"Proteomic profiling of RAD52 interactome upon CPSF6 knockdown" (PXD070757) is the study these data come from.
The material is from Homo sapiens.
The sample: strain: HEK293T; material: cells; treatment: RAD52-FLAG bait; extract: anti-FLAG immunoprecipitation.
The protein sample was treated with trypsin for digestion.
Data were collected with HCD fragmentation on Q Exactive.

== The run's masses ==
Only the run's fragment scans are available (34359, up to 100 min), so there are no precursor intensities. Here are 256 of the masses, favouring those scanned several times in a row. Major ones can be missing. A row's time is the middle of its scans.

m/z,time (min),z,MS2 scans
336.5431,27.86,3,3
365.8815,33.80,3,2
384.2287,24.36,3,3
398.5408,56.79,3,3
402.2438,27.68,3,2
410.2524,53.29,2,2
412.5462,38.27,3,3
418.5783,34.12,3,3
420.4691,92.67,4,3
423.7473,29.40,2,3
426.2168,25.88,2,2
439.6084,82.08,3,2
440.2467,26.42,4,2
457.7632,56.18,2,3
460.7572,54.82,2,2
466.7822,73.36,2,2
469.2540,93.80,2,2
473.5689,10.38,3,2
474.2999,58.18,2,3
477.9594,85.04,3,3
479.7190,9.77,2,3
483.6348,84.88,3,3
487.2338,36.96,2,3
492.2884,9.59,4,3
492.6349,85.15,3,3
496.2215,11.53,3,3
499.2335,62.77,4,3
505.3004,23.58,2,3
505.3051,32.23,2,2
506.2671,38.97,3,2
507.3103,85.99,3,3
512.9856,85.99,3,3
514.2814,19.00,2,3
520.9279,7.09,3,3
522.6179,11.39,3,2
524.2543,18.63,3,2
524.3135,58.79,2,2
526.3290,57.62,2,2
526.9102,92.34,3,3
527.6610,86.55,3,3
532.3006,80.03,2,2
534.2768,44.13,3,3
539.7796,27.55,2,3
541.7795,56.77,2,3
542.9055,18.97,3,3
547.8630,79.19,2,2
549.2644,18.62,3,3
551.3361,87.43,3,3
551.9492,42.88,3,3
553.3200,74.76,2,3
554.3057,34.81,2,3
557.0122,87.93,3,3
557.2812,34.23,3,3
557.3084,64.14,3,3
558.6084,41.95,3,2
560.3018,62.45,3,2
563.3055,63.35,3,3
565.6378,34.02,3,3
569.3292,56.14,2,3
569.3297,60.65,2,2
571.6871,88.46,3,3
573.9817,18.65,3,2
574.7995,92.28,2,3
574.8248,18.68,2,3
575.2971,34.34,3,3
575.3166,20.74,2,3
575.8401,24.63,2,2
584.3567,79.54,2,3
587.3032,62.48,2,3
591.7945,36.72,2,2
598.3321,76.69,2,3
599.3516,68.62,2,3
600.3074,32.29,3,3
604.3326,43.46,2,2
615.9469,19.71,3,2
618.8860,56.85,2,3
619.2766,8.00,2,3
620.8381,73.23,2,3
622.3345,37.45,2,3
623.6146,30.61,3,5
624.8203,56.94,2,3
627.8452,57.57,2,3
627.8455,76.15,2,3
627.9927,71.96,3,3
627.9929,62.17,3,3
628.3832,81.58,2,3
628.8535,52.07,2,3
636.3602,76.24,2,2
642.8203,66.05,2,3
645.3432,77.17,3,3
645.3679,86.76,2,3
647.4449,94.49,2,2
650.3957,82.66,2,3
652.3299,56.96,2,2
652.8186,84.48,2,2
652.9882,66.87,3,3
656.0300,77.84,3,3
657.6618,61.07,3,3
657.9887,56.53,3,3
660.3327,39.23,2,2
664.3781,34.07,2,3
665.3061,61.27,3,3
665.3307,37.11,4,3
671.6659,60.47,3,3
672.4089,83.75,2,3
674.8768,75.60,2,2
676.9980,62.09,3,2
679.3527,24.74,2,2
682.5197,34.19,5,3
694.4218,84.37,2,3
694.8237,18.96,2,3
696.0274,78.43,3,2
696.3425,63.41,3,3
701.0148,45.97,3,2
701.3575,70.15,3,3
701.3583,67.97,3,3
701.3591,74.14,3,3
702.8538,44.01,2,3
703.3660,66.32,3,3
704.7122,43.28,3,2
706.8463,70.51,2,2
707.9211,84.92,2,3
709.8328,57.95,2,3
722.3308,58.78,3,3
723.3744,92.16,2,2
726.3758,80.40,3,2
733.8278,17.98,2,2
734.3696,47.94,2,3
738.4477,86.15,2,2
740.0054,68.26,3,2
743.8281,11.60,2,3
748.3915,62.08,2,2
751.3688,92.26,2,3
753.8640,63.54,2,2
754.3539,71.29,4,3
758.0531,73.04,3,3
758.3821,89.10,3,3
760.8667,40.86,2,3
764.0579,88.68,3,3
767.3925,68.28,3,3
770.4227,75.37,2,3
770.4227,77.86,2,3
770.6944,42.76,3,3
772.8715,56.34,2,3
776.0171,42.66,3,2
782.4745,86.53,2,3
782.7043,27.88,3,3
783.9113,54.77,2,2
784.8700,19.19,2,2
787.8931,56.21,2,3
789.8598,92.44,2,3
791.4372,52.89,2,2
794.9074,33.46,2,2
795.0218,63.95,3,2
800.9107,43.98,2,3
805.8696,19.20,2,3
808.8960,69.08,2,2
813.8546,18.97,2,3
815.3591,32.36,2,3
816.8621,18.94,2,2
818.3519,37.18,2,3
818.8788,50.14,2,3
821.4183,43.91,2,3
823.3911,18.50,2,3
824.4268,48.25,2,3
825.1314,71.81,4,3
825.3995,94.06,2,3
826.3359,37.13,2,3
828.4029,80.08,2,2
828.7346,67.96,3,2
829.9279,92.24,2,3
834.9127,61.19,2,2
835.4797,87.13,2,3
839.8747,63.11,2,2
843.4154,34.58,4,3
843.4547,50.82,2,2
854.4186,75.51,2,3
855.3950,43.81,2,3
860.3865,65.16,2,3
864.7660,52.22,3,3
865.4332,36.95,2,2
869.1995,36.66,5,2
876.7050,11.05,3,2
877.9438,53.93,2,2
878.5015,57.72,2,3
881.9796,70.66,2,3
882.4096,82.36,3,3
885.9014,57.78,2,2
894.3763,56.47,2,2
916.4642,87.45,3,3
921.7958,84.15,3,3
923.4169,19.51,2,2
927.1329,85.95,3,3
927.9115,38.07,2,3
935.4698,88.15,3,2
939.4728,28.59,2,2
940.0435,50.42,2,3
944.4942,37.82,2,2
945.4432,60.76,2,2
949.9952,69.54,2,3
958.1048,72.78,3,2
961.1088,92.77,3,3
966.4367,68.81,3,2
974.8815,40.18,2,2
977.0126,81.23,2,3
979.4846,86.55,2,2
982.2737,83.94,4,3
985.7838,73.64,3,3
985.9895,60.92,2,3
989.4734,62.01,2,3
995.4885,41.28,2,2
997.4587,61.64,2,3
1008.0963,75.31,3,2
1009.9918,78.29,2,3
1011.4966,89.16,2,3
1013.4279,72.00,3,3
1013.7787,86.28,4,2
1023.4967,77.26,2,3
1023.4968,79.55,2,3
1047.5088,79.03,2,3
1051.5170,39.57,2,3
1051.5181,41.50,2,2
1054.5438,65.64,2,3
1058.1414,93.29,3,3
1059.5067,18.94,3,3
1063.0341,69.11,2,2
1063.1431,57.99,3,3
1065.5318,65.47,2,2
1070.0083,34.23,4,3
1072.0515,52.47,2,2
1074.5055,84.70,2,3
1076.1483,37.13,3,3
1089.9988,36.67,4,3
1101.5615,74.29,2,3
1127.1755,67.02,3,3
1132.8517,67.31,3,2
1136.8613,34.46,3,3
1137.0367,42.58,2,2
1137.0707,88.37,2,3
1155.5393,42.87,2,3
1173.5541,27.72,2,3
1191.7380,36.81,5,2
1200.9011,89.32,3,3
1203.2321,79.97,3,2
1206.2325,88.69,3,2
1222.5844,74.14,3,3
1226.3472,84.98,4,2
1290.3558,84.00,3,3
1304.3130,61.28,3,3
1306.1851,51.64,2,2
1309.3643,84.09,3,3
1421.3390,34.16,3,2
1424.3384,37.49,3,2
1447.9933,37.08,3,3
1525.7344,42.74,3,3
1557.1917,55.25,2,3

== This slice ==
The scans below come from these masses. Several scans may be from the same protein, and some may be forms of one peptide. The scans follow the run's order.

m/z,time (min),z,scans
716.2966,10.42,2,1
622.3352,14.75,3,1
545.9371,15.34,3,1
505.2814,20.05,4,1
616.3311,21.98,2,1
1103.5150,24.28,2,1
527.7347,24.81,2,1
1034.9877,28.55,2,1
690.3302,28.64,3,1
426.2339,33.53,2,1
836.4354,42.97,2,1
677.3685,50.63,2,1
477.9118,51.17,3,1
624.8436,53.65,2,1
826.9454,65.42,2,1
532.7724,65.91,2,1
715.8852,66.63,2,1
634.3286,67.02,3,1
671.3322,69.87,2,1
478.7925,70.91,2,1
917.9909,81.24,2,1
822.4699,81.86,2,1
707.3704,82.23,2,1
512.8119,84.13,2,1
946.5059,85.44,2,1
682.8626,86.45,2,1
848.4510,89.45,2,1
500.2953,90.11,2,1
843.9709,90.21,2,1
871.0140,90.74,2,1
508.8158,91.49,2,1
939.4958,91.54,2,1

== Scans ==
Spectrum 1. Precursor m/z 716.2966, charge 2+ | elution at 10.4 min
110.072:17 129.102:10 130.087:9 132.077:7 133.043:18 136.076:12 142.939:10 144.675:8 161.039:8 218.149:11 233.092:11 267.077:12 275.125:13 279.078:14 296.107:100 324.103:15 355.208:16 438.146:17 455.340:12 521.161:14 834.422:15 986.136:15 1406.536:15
First choice: C(+57.02)YNC(+57.02)GGLDHHAK (probable)
Protein: Protein lin-28 homolog B (LIN28B, Q6ZN17) (or a close relative)
Peak identities: immonium H = 110.072, y1-H2O = 129.102, y1-NH3 = 130.087, a1 = 133.043, immonium Y = 136.076, y2 = 218.149, int HH = 275.125, a2 = 296.107, b2 = 324.103, y3 = 355.208, b3 = 438.146, y8 = 834.422

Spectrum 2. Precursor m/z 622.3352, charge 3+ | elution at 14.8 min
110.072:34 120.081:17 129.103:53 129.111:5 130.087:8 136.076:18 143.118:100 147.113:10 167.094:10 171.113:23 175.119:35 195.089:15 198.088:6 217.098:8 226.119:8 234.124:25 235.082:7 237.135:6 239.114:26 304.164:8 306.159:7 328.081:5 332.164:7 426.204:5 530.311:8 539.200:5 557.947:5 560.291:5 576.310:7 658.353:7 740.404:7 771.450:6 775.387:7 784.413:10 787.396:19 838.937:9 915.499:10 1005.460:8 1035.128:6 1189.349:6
First choice: AVQSTINHVKEERPEK (probable)
Protein: E3 SUMO-protein ligase NSE2 (NSMCE2, Q96MF7)
Peak identities: immonium H = 110.072, y1-H2O = 129.103, y1-NH3 = 130.087, a2 = 143.118, y1 = 147.113, b2 = 171.113, int HV = 237.135, y9 2+ = 576.310, y5 = 658.353, y12 2+ = 740.404, y6 = 787.396, y14-H2O 2+ = 838.937, y7 = 915.499

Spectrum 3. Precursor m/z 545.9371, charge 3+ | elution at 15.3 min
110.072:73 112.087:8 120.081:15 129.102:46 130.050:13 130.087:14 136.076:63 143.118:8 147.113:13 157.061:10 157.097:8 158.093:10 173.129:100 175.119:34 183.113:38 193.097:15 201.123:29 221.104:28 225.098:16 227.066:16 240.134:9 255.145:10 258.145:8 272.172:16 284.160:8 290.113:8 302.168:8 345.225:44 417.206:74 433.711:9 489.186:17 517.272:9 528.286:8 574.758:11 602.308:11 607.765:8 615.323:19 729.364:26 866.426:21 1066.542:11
First choice: SLTMHSIHNSQQPR (secure)
Protein: Spermatogenesis-associated serine-rich protein 2 (SPATS2, Q86XZ4)
Peak identities: immonium H = 110.072, immonium R-NH3 = 112.087, y1-NH3 = 158.093, a2 = 173.129, y1 = 175.119, b2-H2O = 183.113, b2 = 201.123, int HS = 225.098, y2-NH3 = 255.145, y2 = 272.172, b3-H2O = 284.160, b3 = 302.168, y7 2+ = 433.711, y4 = 528.286, y10 2+ = 602.308, y5 = 615.323, y6 = 729.364, y7 = 866.426, y9 = 1066.542

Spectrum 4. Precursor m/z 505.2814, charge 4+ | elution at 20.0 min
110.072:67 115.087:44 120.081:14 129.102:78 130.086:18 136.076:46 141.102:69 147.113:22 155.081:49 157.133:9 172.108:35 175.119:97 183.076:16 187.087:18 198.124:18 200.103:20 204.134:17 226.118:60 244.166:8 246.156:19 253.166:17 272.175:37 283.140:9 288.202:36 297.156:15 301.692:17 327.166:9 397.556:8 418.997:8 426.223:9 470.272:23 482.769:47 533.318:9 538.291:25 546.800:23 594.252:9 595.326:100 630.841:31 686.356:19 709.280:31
First choice: HKPGLPQAPQGPSPRPPTR (probable)
Protein: Protein PRRC2A (PRRC2A, P48634)
Peak identities: immonium H = 110.072, y1 = 175.119, int PQG = 283.140, int PQA = 297.156, y4 = 470.272, y9 2+ = 482.769, b5 = 533.318, y10-NH3 2+ = 538.291, y10 2+ = 546.800, y11 2+ = 595.326, y12 2+ = 630.841, y13-NH3 2+ = 686.356

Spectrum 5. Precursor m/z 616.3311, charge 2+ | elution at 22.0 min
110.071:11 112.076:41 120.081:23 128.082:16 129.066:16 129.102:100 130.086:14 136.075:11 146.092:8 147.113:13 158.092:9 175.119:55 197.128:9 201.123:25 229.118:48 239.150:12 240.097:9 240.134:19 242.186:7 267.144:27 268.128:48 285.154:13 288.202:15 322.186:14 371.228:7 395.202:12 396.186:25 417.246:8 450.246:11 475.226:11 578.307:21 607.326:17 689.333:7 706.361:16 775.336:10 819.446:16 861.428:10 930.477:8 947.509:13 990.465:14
First choice: IKELSEDEIR (secure)
Protein: 52 kDa repressor of the inhibitor of the protein kinase (THAP12, O43422)
Peak identities: y1-NH3 = 158.092, y1 = 175.119, b2 = 242.186, y2 = 288.202, b3 = 371.228, y3 = 417.246, precursor-H2O 2+ = 607.326, y7 = 861.428, y8 = 990.465

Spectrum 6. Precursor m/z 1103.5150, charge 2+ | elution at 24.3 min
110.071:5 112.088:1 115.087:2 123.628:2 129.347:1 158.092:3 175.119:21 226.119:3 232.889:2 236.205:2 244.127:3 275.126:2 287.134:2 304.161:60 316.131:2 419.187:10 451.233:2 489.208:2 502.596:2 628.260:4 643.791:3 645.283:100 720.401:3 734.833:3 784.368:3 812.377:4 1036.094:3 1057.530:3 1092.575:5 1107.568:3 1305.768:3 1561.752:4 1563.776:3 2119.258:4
First choice: AATMTAAGHHAEVVVDPEDER (probable)
Protein: Bystin (BYSL, Q13895)
Peak identities: immonium H = 110.071, immonium R-NH3 = 112.088, a2 = 115.087, y1-NH3 = 158.092, y1 = 175.119, b3-H2O = 226.119, b3 = 244.127, int HH = 275.126, y2-NH3 = 287.134, y2 = 304.161, y3 = 419.187, y5-NH3 = 628.260, y5 = 645.283, b9 = 812.377, y9 = 1057.530, b16 = 1561.752

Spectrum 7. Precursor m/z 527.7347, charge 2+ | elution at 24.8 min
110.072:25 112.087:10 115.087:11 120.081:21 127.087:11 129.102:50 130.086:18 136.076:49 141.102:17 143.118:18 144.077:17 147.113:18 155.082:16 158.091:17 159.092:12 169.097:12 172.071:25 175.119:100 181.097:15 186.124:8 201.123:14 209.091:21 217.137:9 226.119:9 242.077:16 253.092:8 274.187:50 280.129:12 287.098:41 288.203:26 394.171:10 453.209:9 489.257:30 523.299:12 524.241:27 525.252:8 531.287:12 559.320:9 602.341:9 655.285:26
First choice: (+57.02)-GGDLMAYDR (favoured)
Protein: Heterogeneous nuclear ribonucleoprotein K (HNRNPK, P61978), if the peptide is right
Peak identities: immonium R-NH3 = 112.087, immonium Y = 136.076, a2 = 144.077, y1-NH3 = 158.091, b2 = 172.071, y1 = 175.119, b3 = 287.098, y3 = 453.209, y4 = 524.241, y5 = 655.285

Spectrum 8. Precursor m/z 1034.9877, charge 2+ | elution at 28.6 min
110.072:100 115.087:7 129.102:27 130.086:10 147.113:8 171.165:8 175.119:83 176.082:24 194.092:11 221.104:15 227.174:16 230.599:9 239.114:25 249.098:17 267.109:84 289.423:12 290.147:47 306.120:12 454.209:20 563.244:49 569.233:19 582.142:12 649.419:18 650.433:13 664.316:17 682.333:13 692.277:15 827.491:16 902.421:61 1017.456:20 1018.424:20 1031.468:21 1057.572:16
First choice: HESGASIKIDEPLEGSEDR (probable)
Protein: Heterogeneous nuclear ribonucleoprotein K (HNRNPK, P61978)
Peak identities: immonium H = 110.072, y1 = 175.119, a2 = 239.114, b2-H2O = 249.098, b2 = 267.109, y2 = 290.147, y5 = 563.244, b6 = 569.233, b7-H2O = 664.316, y6 = 692.277, y8 = 902.421, y9 = 1031.468

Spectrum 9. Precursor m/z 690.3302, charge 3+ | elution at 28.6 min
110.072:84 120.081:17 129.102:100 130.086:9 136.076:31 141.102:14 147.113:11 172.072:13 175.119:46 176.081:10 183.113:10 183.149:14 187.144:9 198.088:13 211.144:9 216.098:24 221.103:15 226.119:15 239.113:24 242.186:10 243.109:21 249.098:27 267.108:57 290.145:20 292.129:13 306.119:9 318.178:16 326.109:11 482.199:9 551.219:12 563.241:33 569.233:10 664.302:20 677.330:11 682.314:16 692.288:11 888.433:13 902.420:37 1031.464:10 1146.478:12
Same neutral mass as scan 8, in a different charge state and at about the same time. The peaks in common include scan 8's b2, b6, y1, y2, y5, y6, y8 and y9.
First choice: HESGASIKIDEPLEGSEDR (secure)
Protein: Heterogeneous nuclear ribonucleoprotein K (HNRNPK, P61978)
Peak identities: immonium H = 110.072, y1 = 175.119, int PL-CO = 183.149, int SGA-H2O = 198.088, int PL = 211.144, int SGA = 216.098, a2 = 239.113, int IK = 242.186, b2-H2O = 249.098, b2 = 267.108, y2 = 290.145, b5 = 482.199, b6-H2O = 551.219, y5 = 563.241, b6 = 569.233, b7-H2O = 664.302, b7 = 682.314, y6 = 692.288, y8 = 902.420, y9 = 1031.464, y10 = 1146.478

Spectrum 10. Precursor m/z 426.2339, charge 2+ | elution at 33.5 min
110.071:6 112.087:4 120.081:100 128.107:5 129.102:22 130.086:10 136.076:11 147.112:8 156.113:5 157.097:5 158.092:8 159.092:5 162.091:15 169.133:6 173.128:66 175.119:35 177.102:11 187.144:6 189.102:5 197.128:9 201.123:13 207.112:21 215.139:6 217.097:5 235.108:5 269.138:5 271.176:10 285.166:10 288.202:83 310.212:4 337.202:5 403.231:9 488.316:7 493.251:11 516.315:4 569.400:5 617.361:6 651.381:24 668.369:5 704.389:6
First choice: FSTIDLR (secure)
Protein: Ribosome quality control complex subunit NEMF (NEMF, O60524)
Peak identities: immonium R-NH3 = 112.087, immonium F = 120.081, y1-NH3 = 158.092, y1 = 175.119, int TI-CO = 187.144, int TI-H2O = 197.128, a2 = 207.112, int TI = 215.139, b2-H2O = 217.097, b2 = 235.108, y2-NH3 = 271.176, y2 = 288.202, y3 = 403.231, y4 = 516.315, y5 = 617.361, y6 = 704.389

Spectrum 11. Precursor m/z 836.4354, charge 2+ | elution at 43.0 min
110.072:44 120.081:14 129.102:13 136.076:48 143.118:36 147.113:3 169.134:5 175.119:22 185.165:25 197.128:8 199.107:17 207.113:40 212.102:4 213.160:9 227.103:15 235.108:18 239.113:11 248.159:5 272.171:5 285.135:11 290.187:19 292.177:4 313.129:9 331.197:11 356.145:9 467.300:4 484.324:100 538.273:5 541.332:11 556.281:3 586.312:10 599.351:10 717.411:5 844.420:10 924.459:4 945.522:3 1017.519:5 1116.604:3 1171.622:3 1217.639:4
First choice: no reliable match

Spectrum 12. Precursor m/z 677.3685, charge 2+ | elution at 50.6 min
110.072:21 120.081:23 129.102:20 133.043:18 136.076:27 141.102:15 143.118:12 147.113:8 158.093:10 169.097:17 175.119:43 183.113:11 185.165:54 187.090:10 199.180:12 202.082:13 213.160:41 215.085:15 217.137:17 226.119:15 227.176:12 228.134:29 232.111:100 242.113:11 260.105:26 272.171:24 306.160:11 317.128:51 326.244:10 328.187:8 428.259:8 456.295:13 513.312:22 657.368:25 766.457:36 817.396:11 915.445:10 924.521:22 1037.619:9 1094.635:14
First choice: C(+57.02)VGLSAPQLGVPR (secure)
Protein: Peptide deformylase, mitochondrial (PDF, Q9HBH1)
Peak identities: a1 = 133.043, int AP-CO = 141.102, y1-NH3 = 158.093, int AP = 169.097, y1 = 175.119, int PQ = 226.119, a2 = 232.111, b2 = 260.105, y2 = 272.171, b3 = 317.128, y4 = 428.259, y7 = 766.457, y9 = 924.521, y10 = 1037.619, y11 = 1094.635

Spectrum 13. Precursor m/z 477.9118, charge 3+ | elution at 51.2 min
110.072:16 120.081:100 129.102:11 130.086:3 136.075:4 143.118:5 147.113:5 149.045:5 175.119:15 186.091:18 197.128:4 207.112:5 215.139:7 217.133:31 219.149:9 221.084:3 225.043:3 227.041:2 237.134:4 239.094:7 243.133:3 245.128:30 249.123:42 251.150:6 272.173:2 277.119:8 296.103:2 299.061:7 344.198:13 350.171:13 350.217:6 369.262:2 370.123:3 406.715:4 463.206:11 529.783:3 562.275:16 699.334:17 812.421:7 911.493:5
First choice: FEPFVLHVQC(+57.02)R (secure)
Protein: tRNA wybutosine-synthesizing protein 3 homolog (TYW3, Q6IPR3)
Peak identities: immonium H = 110.072, immonium F = 120.081, y1 = 175.119, int PF-CO = 217.133, int HV = 237.134, int PF = 245.128, a2 = 249.123, int LH = 251.150, b2 = 277.119, int PFV = 344.198, y5 2+ = 350.171, int VLH = 350.217, y6 2+ = 406.715, y3 = 463.206, y8 2+ = 529.783, y4 = 562.275, y5 = 699.334, y6 = 812.421, y7 = 911.493

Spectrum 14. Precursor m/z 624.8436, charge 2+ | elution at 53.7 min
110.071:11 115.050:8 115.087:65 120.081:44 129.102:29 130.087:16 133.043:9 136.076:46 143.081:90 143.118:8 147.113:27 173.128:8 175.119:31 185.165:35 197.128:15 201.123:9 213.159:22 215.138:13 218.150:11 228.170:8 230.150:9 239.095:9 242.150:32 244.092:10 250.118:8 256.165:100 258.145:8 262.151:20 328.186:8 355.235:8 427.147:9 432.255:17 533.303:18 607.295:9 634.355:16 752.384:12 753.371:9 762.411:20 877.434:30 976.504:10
First choice: (+43.01)-VIQIATSSSTAK (uncertain)
Protein: ATP-dependent RNA helicase DHX30 (DHX30, Q7L2E3), if the peptide is right
Peak identities: a1 = 115.087, y1-H2O = 129.102, y1-NH3 = 130.087, b1 = 143.081, y1 = 147.113, y2-NH3 = 201.123, y2 = 218.150, a2 = 228.170, int IQ = 242.150, b2 = 256.165, int IQI = 355.235, y8 = 752.384

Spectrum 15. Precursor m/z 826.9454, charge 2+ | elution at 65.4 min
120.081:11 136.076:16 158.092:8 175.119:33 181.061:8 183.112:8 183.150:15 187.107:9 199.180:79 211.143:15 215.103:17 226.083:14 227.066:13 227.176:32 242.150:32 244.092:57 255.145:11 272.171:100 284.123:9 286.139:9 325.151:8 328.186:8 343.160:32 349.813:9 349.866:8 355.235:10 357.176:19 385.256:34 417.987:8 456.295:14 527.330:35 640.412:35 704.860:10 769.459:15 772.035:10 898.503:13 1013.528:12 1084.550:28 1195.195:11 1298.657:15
First choice: ILQDVADEEIAALPR (secure)
Protein: Small ribosomal subunit protein uS14m (MRPS14, O60783)
Peak identities: y1-NH3 = 158.092, y1 = 175.119, int LP-CO = 183.150, int DV-CO = 187.107, a2 = 199.180, int LP = 211.143, int DV = 215.103, b2 = 227.176, int LQ = 242.150, int QD = 244.092, y2-NH3 = 255.145, y2 = 272.171, int DVA = 286.139, int QDV = 343.160, b3 = 355.235, int LQD = 357.176, y3 = 385.256, y4 = 456.295, y5 = 527.330, y6 = 640.412, y13-H2O 2+ = 704.860, y7 = 769.459, y8 = 898.503, y9 = 1013.528, y10 = 1084.550, y12 = 1298.657

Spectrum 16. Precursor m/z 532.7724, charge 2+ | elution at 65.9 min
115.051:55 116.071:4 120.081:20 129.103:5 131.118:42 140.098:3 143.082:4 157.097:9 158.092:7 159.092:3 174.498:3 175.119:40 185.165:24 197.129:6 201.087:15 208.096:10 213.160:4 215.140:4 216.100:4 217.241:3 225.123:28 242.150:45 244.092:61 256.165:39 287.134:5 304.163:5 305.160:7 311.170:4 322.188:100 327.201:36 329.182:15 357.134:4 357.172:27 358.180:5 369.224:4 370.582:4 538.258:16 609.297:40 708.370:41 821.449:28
First choice: (+43.01)-AEIEFAVSR (probable)
Protein: Leucine-rich repeat and guanylate kinase domain-containing protein (LRGUK, Q96M69)
Peak identities: b1 = 115.051, immonium F = 120.081, y1-NH3 = 158.092, y1 = 175.119, a2 = 216.100, b2 = 244.092, a3 = 329.182, b3 = 357.172, y6 = 708.370, y7 = 821.449

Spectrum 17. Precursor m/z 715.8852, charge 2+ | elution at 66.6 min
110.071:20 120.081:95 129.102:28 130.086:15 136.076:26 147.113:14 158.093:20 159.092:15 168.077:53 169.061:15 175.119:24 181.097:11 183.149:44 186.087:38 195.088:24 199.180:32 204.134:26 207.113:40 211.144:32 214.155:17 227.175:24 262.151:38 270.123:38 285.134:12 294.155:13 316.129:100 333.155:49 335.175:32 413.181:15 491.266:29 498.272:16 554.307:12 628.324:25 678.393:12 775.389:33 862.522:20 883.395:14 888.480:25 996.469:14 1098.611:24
First choice: QGFPIIFHGVMGK (secure)
Protein: Helicase MOV-10 (MOV10, Q9HCE1)
Peak identities: immonium H = 110.071, immonium F = 120.081, y1-H2O = 129.102, y1-NH3 = 130.086, y1 = 147.113, a2 = 158.093, b2-H2O = 168.077, b2-NH3 = 169.061, int PI-CO = 183.149, b2 = 186.087, int HG = 195.088, int II-CO = 199.180, y2 = 204.134, int PI = 211.144, int II = 227.175, int FH = 285.134, int HGV = 294.155, b3-NH3 = 316.129, b3 = 333.155, y3 = 335.175, b4-NH3 = 413.181, y5 = 491.266, y6 = 628.324, y7 = 775.389, y8 = 888.480, y10 = 1098.611

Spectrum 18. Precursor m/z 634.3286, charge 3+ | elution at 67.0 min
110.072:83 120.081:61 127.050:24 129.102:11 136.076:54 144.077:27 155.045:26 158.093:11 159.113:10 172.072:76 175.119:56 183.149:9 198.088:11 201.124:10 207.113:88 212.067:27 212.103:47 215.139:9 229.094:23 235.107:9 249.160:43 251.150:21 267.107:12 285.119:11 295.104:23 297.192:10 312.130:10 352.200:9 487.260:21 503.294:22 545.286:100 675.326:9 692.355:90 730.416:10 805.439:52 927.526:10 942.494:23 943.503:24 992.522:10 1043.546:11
First choice: NGGTQSVTLTHLFPLC(+57.02)R (secure)
Protein: Helicase MOV-10 (MOV10, Q9HCE1)
Peak identities: immonium H = 110.072, immonium F = 120.081, a2 = 144.077, b2-NH3 = 155.045, y1-NH3 = 158.093, b2 = 172.072, y1 = 175.119, int VT = 201.124, b3-NH3 = 212.067, int TL = 215.139, b3 = 229.094, int HL = 251.150, b4-H2O = 312.130, int LTH = 352.200, y4 = 545.286, y5-NH3 = 675.326, y5 = 692.355, y6 = 805.439, y7 = 942.494, y7 isotope = 943.503, y8 = 1043.546

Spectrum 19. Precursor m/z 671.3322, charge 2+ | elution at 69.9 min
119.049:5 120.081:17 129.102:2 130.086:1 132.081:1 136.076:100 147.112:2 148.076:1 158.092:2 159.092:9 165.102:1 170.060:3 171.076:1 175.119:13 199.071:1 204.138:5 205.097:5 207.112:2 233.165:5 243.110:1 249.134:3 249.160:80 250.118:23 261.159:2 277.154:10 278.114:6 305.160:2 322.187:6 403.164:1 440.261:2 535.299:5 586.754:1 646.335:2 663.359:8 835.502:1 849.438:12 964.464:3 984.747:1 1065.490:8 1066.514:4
First choice: YITDWQNVFR (secure)
Protein: Programmed cell death protein 6 (PDCD6, O75340)
Peak identities: immonium F = 120.081, immonium Y = 136.076, y1-NH3 = 158.092, immonium W = 159.092, y1 = 175.119, int QN = 243.110, a2 = 249.160, b2 = 277.154, y2-NH3 = 305.160, y2 = 322.187, int TDW = 403.164, y4 = 535.299, y5-NH3 = 646.335, y5 = 663.359, y6 = 849.438, y7 = 964.464

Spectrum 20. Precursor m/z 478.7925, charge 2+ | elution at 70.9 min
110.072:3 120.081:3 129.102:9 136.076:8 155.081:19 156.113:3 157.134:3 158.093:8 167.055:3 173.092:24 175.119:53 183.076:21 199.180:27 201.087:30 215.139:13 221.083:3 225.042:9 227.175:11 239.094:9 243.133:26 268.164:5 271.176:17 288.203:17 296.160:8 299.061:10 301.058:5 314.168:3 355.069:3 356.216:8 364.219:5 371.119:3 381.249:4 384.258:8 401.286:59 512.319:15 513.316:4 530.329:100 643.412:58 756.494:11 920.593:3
First choice: EALLELLR (secure)
Protein: Bystin (BYSL, Q13895)
Peak identities: y1-NH3 = 158.093, a2 = 173.092, y1 = 175.119, b2-H2O = 183.076, int LL-CO = 199.180, b2 = 201.087, int LE-CO = 215.139, int LL = 227.175, int LE = 243.133, y2-NH3 = 271.176, y2 = 288.203, b3-H2O = 296.160, b3 = 314.168, int LLE = 356.216, y3-NH3 = 384.258, y3 = 401.286, y4-H2O = 512.319, y4 = 530.329, y5 = 643.412, y6 = 756.494

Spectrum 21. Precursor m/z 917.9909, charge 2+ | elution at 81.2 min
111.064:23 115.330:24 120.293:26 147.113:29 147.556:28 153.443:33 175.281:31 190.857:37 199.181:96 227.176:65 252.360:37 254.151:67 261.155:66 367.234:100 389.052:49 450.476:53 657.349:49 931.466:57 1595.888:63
First choice: LLGTIYTAAEEIEAVGGK (uncertain)
Protein: Hydroxysteroid dehydrogenase-like protein 2 (HSDL2, Q6YN16), if the peptide is right
Peak identities: y1 = 147.113, a2 = 199.181, b2 = 227.176, y3 = 261.155, b4-H2O = 367.234, y9 = 931.466

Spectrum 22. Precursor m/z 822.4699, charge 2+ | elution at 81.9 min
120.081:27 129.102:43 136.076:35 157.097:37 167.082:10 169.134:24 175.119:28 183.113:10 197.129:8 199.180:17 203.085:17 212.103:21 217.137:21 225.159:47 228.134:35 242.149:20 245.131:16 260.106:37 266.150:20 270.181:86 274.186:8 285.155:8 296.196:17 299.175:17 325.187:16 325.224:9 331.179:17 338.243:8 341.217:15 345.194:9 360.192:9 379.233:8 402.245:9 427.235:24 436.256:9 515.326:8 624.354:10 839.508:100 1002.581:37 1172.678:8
First choice: GVLMAGLYPNLIQVR (secure)
Protein: ATP-dependent RNA helicase DHX30 (DHX30, Q7L2E3)
Peak identities: a2 = 129.102, immonium Y = 136.076, b2 = 157.097, y1 = 175.119, int MA = 203.085, int PN = 212.103, int LM-CO = 217.137, int NL = 228.134, int IQ = 242.149, int LM = 245.131, int MAG = 260.106, b3 = 270.181, y2 = 274.186, int PNL = 325.187, int NLI = 341.217, y3 = 402.245, y4 = 515.326, b7-H2O = 624.354, y7 = 839.508, y8 = 1002.581, y10 = 1172.678

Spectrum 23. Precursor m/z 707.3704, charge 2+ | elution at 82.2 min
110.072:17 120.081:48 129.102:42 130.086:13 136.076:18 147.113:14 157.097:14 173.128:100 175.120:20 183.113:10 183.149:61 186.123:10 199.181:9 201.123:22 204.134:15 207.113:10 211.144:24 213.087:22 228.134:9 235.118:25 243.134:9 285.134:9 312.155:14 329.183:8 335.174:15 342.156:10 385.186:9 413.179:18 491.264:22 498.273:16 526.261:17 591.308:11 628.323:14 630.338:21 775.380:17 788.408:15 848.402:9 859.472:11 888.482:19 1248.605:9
Compared with scan 17, the neutral mass is about 17.03 Da lighter. Recurring here: scan 17's y1, y2, y3, y5, y6 and y8.
First choice: (-17.03)-QGFPIIFHGVMGK (secure)
Protein: Helicase MOV-10 (MOV10, Q9HCE1)
Peak identities: immonium H = 110.072, immonium F = 120.081, y1-H2O = 129.102, y1-NH3 = 130.086, y1 = 147.113, y2-H2O = 186.123, y2 = 204.134, y3 = 335.174, int FHG = 342.156, a4 = 385.186, b4 = 413.179, y5 = 491.264, a5 = 498.273, b5 = 526.261, y6 = 628.323, y8 = 888.482
Likely interfering peptide: TVQVVPHITDAIQEWVMR, 3+, precursor 708.04. Ions: y1 = 175.120, b2 = 201.123, b3 = 329.183, y4 = 591.308, y6 = 848.402, y10 = 1248.605

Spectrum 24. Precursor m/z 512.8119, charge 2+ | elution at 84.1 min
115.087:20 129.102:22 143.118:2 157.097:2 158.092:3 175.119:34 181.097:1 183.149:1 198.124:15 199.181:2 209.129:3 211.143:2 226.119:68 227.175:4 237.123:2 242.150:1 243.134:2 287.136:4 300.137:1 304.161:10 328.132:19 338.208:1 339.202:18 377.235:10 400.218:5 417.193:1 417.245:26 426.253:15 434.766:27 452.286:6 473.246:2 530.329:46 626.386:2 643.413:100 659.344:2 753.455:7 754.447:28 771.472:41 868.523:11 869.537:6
First choice: (+43.01)-IPQLLLER (probable)
Protein: ATP-dependent RNA helicase DHX30 (DHX30, Q7L2E3)
Peak identities: a1 = 129.102, b1 = 157.097, y1-NH3 = 158.092, y1 = 175.119, int PQ-CO = 198.124, int LL-CO = 199.181, int PQ = 226.119, int LL = 227.175, int QL = 242.150, int LE = 243.134, y2-NH3 = 287.136, y2 = 304.161, int PQL = 339.202, y6-H2O 2+ = 377.235, y3-NH3 = 400.218, y3 = 417.245, y7-NH3 2+ = 426.253, y7 2+ = 434.766, int PQLL = 452.286, y4 = 530.329, y5-NH3 = 626.386, y5 = 643.413, y6-H2O = 753.455, y6-NH3 = 754.447, y6 = 771.472, y7 = 868.523

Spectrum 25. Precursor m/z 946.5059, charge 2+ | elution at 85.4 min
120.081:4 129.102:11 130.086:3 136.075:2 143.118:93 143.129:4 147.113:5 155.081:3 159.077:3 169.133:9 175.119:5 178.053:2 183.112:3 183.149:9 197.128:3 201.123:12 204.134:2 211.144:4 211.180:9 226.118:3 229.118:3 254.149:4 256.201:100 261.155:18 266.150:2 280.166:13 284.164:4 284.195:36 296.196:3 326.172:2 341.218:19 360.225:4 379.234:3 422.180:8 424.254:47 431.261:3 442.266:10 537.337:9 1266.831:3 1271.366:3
First choice: (+57.02)-LLGTIYTAAEEIEAVGGK (uncertain)
Protein: Hydroxysteroid dehydrogenase-like protein 2 (HSDL2, Q6YN16), if the peptide is right
Peak identities: y1-H2O = 129.102, y1-NH3 = 130.086, immonium Y = 136.075, a1 = 143.118, y1 = 147.113, int GT = 159.077, y2 = 204.134, a2 = 256.201, y3 = 261.155, b2 = 284.195, b3 = 341.218, y4 = 360.225, b4-H2O = 424.254, y5 = 431.261, b4 = 442.266, b5-H2O = 537.337

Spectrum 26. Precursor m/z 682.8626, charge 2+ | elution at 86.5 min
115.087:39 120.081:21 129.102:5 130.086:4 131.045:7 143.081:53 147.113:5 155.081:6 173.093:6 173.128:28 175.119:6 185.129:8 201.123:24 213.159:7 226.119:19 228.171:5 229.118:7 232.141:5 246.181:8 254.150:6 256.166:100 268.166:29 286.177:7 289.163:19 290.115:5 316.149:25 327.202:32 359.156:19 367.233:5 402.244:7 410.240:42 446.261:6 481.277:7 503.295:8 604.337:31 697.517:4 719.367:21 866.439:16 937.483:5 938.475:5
First choice: (+43.01)-VLATAFDTTLGGR (probable)
Protein: Heat shock 70 kDa protein 4 (HSPA4, P34932)
Peak identities: a1 = 115.087, immonium F = 120.081, b1 = 143.081, int AT-H2O = 155.081, int AT = 173.093, y1 = 175.119, int LA = 185.129, a2 = 228.171, y2 = 232.141, b2 = 256.166, int LAT-H2O = 268.166, int LAT = 286.177, y3 = 289.163, b3 = 327.202, y4 = 402.244, b4-H2O = 410.240, b5-H2O = 481.277, y5 = 503.295, y6 = 604.337, y7 = 719.367, y8 = 866.439, y9 = 937.483

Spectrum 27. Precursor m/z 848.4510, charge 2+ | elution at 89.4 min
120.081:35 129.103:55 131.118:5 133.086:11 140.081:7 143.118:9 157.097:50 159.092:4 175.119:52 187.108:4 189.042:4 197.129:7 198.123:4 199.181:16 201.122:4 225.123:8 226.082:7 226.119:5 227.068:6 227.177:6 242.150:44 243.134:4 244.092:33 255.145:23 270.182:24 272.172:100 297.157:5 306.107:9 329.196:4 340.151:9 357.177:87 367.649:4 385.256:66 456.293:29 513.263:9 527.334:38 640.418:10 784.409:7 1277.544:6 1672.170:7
Against scan 15, the neutral mass is about 43.01 Da heavier. Recurring here: scan 15's y1, y2, y3, y4, y5 and y6. Moved by the same mass: that scan's b2 to 270.182.
First choice: (+43.01)-ILQDVADEEIAALPR (probable)
Protein: Small ribosomal subunit protein uS14m (MRPS14, O60783)
Peak identities: a1 = 129.103, b1 = 157.097, y1 = 175.119, int EI-H2O = 225.123, int LQ = 242.150, int EI = 243.134, int QD = 244.092, y2-NH3 = 255.145, b2 = 270.182, y2 = 272.172, int LQD = 357.177, y3 = 385.256, y4 = 456.293, b4 = 513.263, y5 = 527.334, y6 = 640.418

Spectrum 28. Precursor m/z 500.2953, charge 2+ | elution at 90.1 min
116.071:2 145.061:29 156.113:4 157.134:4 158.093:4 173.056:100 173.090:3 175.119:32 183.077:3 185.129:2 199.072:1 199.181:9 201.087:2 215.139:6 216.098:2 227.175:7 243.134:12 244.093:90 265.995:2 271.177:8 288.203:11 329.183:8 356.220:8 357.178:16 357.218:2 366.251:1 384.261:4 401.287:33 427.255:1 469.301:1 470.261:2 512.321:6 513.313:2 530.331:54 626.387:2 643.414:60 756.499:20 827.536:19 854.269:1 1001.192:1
Compared with scan 20, the neutral mass is about 43.01 Da heavier. Recurring here: that scan's y1, y2, y3, y4, y5 and y6. Shifted by that mass: that scan's b2 to 244.093, b3 to 357.178.
First choice: (+43.01)-EALLELLR (probable)
Protein: Bystin (BYSL, Q13895)
Peak identities: a1 = 145.061, int AL-CO = 157.134, y1-NH3 = 158.093, b1 = 173.056, y1 = 175.119, int AL = 185.129, int LL-CO = 199.181, int LE-CO = 215.139, a2 = 216.098, int LL = 227.175, int LE = 243.134, b2 = 244.093, y2-NH3 = 271.177, y2 = 288.203, a3 = 329.183, int LLE = 356.220, b3 = 357.178, y3-NH3 = 384.261, y3 = 401.287, int ALLE = 427.255, int LLEL = 469.301, b4 = 470.261, y4-H2O = 512.321, y4 = 530.331, y5-NH3 = 626.387, y5 = 643.414, y6 = 756.499, y7 = 827.536

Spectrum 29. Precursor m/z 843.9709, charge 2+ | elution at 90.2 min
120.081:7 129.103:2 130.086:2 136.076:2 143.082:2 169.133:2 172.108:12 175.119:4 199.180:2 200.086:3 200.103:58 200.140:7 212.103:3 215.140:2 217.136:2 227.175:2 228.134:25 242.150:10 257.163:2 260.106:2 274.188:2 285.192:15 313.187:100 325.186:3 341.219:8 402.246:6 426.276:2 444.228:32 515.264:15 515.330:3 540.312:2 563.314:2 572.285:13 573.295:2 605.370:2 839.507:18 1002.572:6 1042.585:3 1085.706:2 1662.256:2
Against scan 22, the neutral mass is about 43.00 Da heavier. Recurring here: that scan's y1, y2, y3, y4, y7 and y8. Moved by the same mass: scan 22's b2 to 200.103, b3 to 313.187.
First choice: (+43.01)-GVLMAGLYPNLIQVR (probable)
Protein: ATP-dependent RNA helicase DHX30 (DHX30, Q7L2E3)
Peak identities: immonium Y = 136.076, a2 = 172.108, y1 = 175.119, int LI-CO = 199.180, b2 = 200.103, int NL-CO = 200.140, int PN = 212.103, int LI = 227.175, int NL = 228.134, int IQ = 242.150, y2-NH3 = 257.163, int MAG = 260.106, y2 = 274.188, a3 = 285.192, b3 = 313.187, int PNL = 325.186, int NLI = 341.219, y3 = 402.246, b4 = 444.228, b5 = 515.264, y4 = 515.330, b6 = 572.285, y7 = 839.507, y8 = 1002.572

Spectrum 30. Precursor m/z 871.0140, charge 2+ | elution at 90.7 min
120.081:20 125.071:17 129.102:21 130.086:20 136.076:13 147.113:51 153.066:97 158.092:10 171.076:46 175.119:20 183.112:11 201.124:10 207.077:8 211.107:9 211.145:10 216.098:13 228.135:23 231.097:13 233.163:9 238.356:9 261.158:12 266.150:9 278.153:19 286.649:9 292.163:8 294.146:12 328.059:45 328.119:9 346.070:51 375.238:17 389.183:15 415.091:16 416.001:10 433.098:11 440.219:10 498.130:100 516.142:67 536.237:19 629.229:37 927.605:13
First choice: no confident match

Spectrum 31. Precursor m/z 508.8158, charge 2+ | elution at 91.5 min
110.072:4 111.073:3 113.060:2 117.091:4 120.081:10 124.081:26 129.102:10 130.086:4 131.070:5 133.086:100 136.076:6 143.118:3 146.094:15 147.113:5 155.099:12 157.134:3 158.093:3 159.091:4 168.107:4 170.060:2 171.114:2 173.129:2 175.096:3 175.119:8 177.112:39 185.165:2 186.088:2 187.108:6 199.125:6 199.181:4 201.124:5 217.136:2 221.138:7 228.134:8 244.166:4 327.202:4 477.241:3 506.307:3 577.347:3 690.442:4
First choice: (+43.01)-AIVLAAIFR (uncertain)
Protein: ATP-dependent RNA helicase DHX30 (DHX30, Q7L2E3), if the peptide is right
Peak identities: immonium F = 120.081, y1-NH3 = 158.093, y1 = 175.119, b2 = 228.134, b3 = 327.202, y4 = 506.307, y5 = 577.347, y6 = 690.442

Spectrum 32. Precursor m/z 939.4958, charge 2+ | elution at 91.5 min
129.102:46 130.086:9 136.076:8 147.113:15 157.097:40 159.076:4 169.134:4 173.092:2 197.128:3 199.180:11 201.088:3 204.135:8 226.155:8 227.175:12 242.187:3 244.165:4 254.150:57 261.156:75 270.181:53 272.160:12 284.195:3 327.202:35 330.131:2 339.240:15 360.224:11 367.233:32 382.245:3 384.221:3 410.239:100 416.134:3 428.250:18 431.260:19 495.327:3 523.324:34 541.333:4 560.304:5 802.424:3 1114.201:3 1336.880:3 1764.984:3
First choice: (+43.01)-LLGTIYTAAEEIEAVGGK (probable)
Protein: Hydroxysteroid dehydrogenase-like protein 2 (HSDL2, Q6YN16)
Peak identities: a1 = 129.102, y1-NH3 = 130.086, immonium Y = 136.076, y1 = 147.113, b1 = 157.097, int GT = 159.076, int TA = 173.092, int AE = 201.088, y2 = 204.135, a2 = 242.187, int LGT-H2O = 254.150, y3 = 261.156, b2 = 270.181, int LGT = 272.160, b3 = 327.202, int AEE = 330.131, y4 = 360.224, b4-H2O = 410.239, b4 = 428.250, y5 = 431.260, b5-H2O = 523.324, b5 = 541.333, y6 = 560.304, y8 = 802.424

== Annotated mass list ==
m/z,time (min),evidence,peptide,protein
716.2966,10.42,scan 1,C(+57.02)YNC(+57.02)GGLDHHAK,LIN28B (or a close relative)
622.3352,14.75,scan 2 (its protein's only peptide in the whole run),AVQSTINHVKEERPEK,NSMCE2 (rests on one peptide)
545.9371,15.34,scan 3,SLTMHSIHNSQQPR,SPATS2
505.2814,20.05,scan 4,HKPGLPQAPQGPSPRPPTR,PRRC2A
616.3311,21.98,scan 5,IKELSEDEIR,THAP12
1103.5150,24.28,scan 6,AATMTAAGHHAEVVVDPEDER,BYSL
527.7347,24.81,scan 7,(+57.02)-GGDLMAYDR (uncertain),"HNRNPK, if the peptide is right"
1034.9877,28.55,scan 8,HESGASIKIDEPLEGSEDR,HNRNPK
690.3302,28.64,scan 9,HESGASIKIDEPLEGSEDR,HNRNPK
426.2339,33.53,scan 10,FSTIDLR,NEMF
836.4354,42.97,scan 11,unknown,-
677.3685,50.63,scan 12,C(+57.02)VGLSAPQLGVPR,PDF
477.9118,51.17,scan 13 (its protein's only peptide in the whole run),FEPFVLHVQC(+57.02)R,TYW3 (rests on one peptide)
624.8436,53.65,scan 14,(+43.01)-VIQIATSSSTAK (only a guess),"DHX30, if the peptide is right"
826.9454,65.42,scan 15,ILQDVADEEIAALPR,MRPS14
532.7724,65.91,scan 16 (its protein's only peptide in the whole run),(+43.01)-AEIEFAVSR,LRGUK (rests on one peptide)
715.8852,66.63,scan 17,QGFPIIFHGVMGK,MOV10
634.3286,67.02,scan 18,NGGTQSVTLTHLFPLC(+57.02)R,MOV10
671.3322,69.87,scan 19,YITDWQNVFR,PDCD6
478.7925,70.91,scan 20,EALLELLR,BYSL
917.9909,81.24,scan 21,LLGTIYTAAEEIEAVGGK (uncertain),"HSDL2, if the peptide is right"
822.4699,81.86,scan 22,GVLMAGLYPNLIQVR,DHX30
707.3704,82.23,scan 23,(-17.03)-QGFPIIFHGVMGK,MOV10
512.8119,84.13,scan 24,(+43.01)-IPQLLLER,DHX30
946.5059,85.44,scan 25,(+57.02)-LLGTIYTAAEEIEAVGGK (only a guess),"HSDL2, if the peptide is right"
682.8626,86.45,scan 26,(+43.01)-VLATAFDTTLGGR,HSPA4
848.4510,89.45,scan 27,(+43.01)-ILQDVADEEIAALPR,MRPS14
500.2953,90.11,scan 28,(+43.01)-EALLELLR,BYSL
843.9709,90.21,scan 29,(+43.01)-GVLMAGLYPNLIQVR,DHX30
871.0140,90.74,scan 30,unknown,-
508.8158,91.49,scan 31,(+43.01)-AIVLAAIFR (only a guess),"DHX30, if the peptide is right"
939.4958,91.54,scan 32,(+43.01)-LLGTIYTAAEEIEAVGGK,HSDL2

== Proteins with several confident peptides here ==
- Scans 6, 20 and 28: 2 peptides of Bystin (BYSL, Q13895). These scans cover residues 111-131 and 399-406 of its 437 residues.
- Scans 17, 18 and 23: 2 peptides of Helicase MOV-10 (MOV10, Q9HCE1). These scans cover residues 157-173 and 772-784 of its 1003 residues.
- Scans 22, 24 and 29: 2 peptides of ATP-dependent RNA helicase DHX30 (DHX30, Q7L2E3). These scans cover residues 467-474 and 1017-1031 of its 1194 residues. Scans 14 and 31 may belong here too.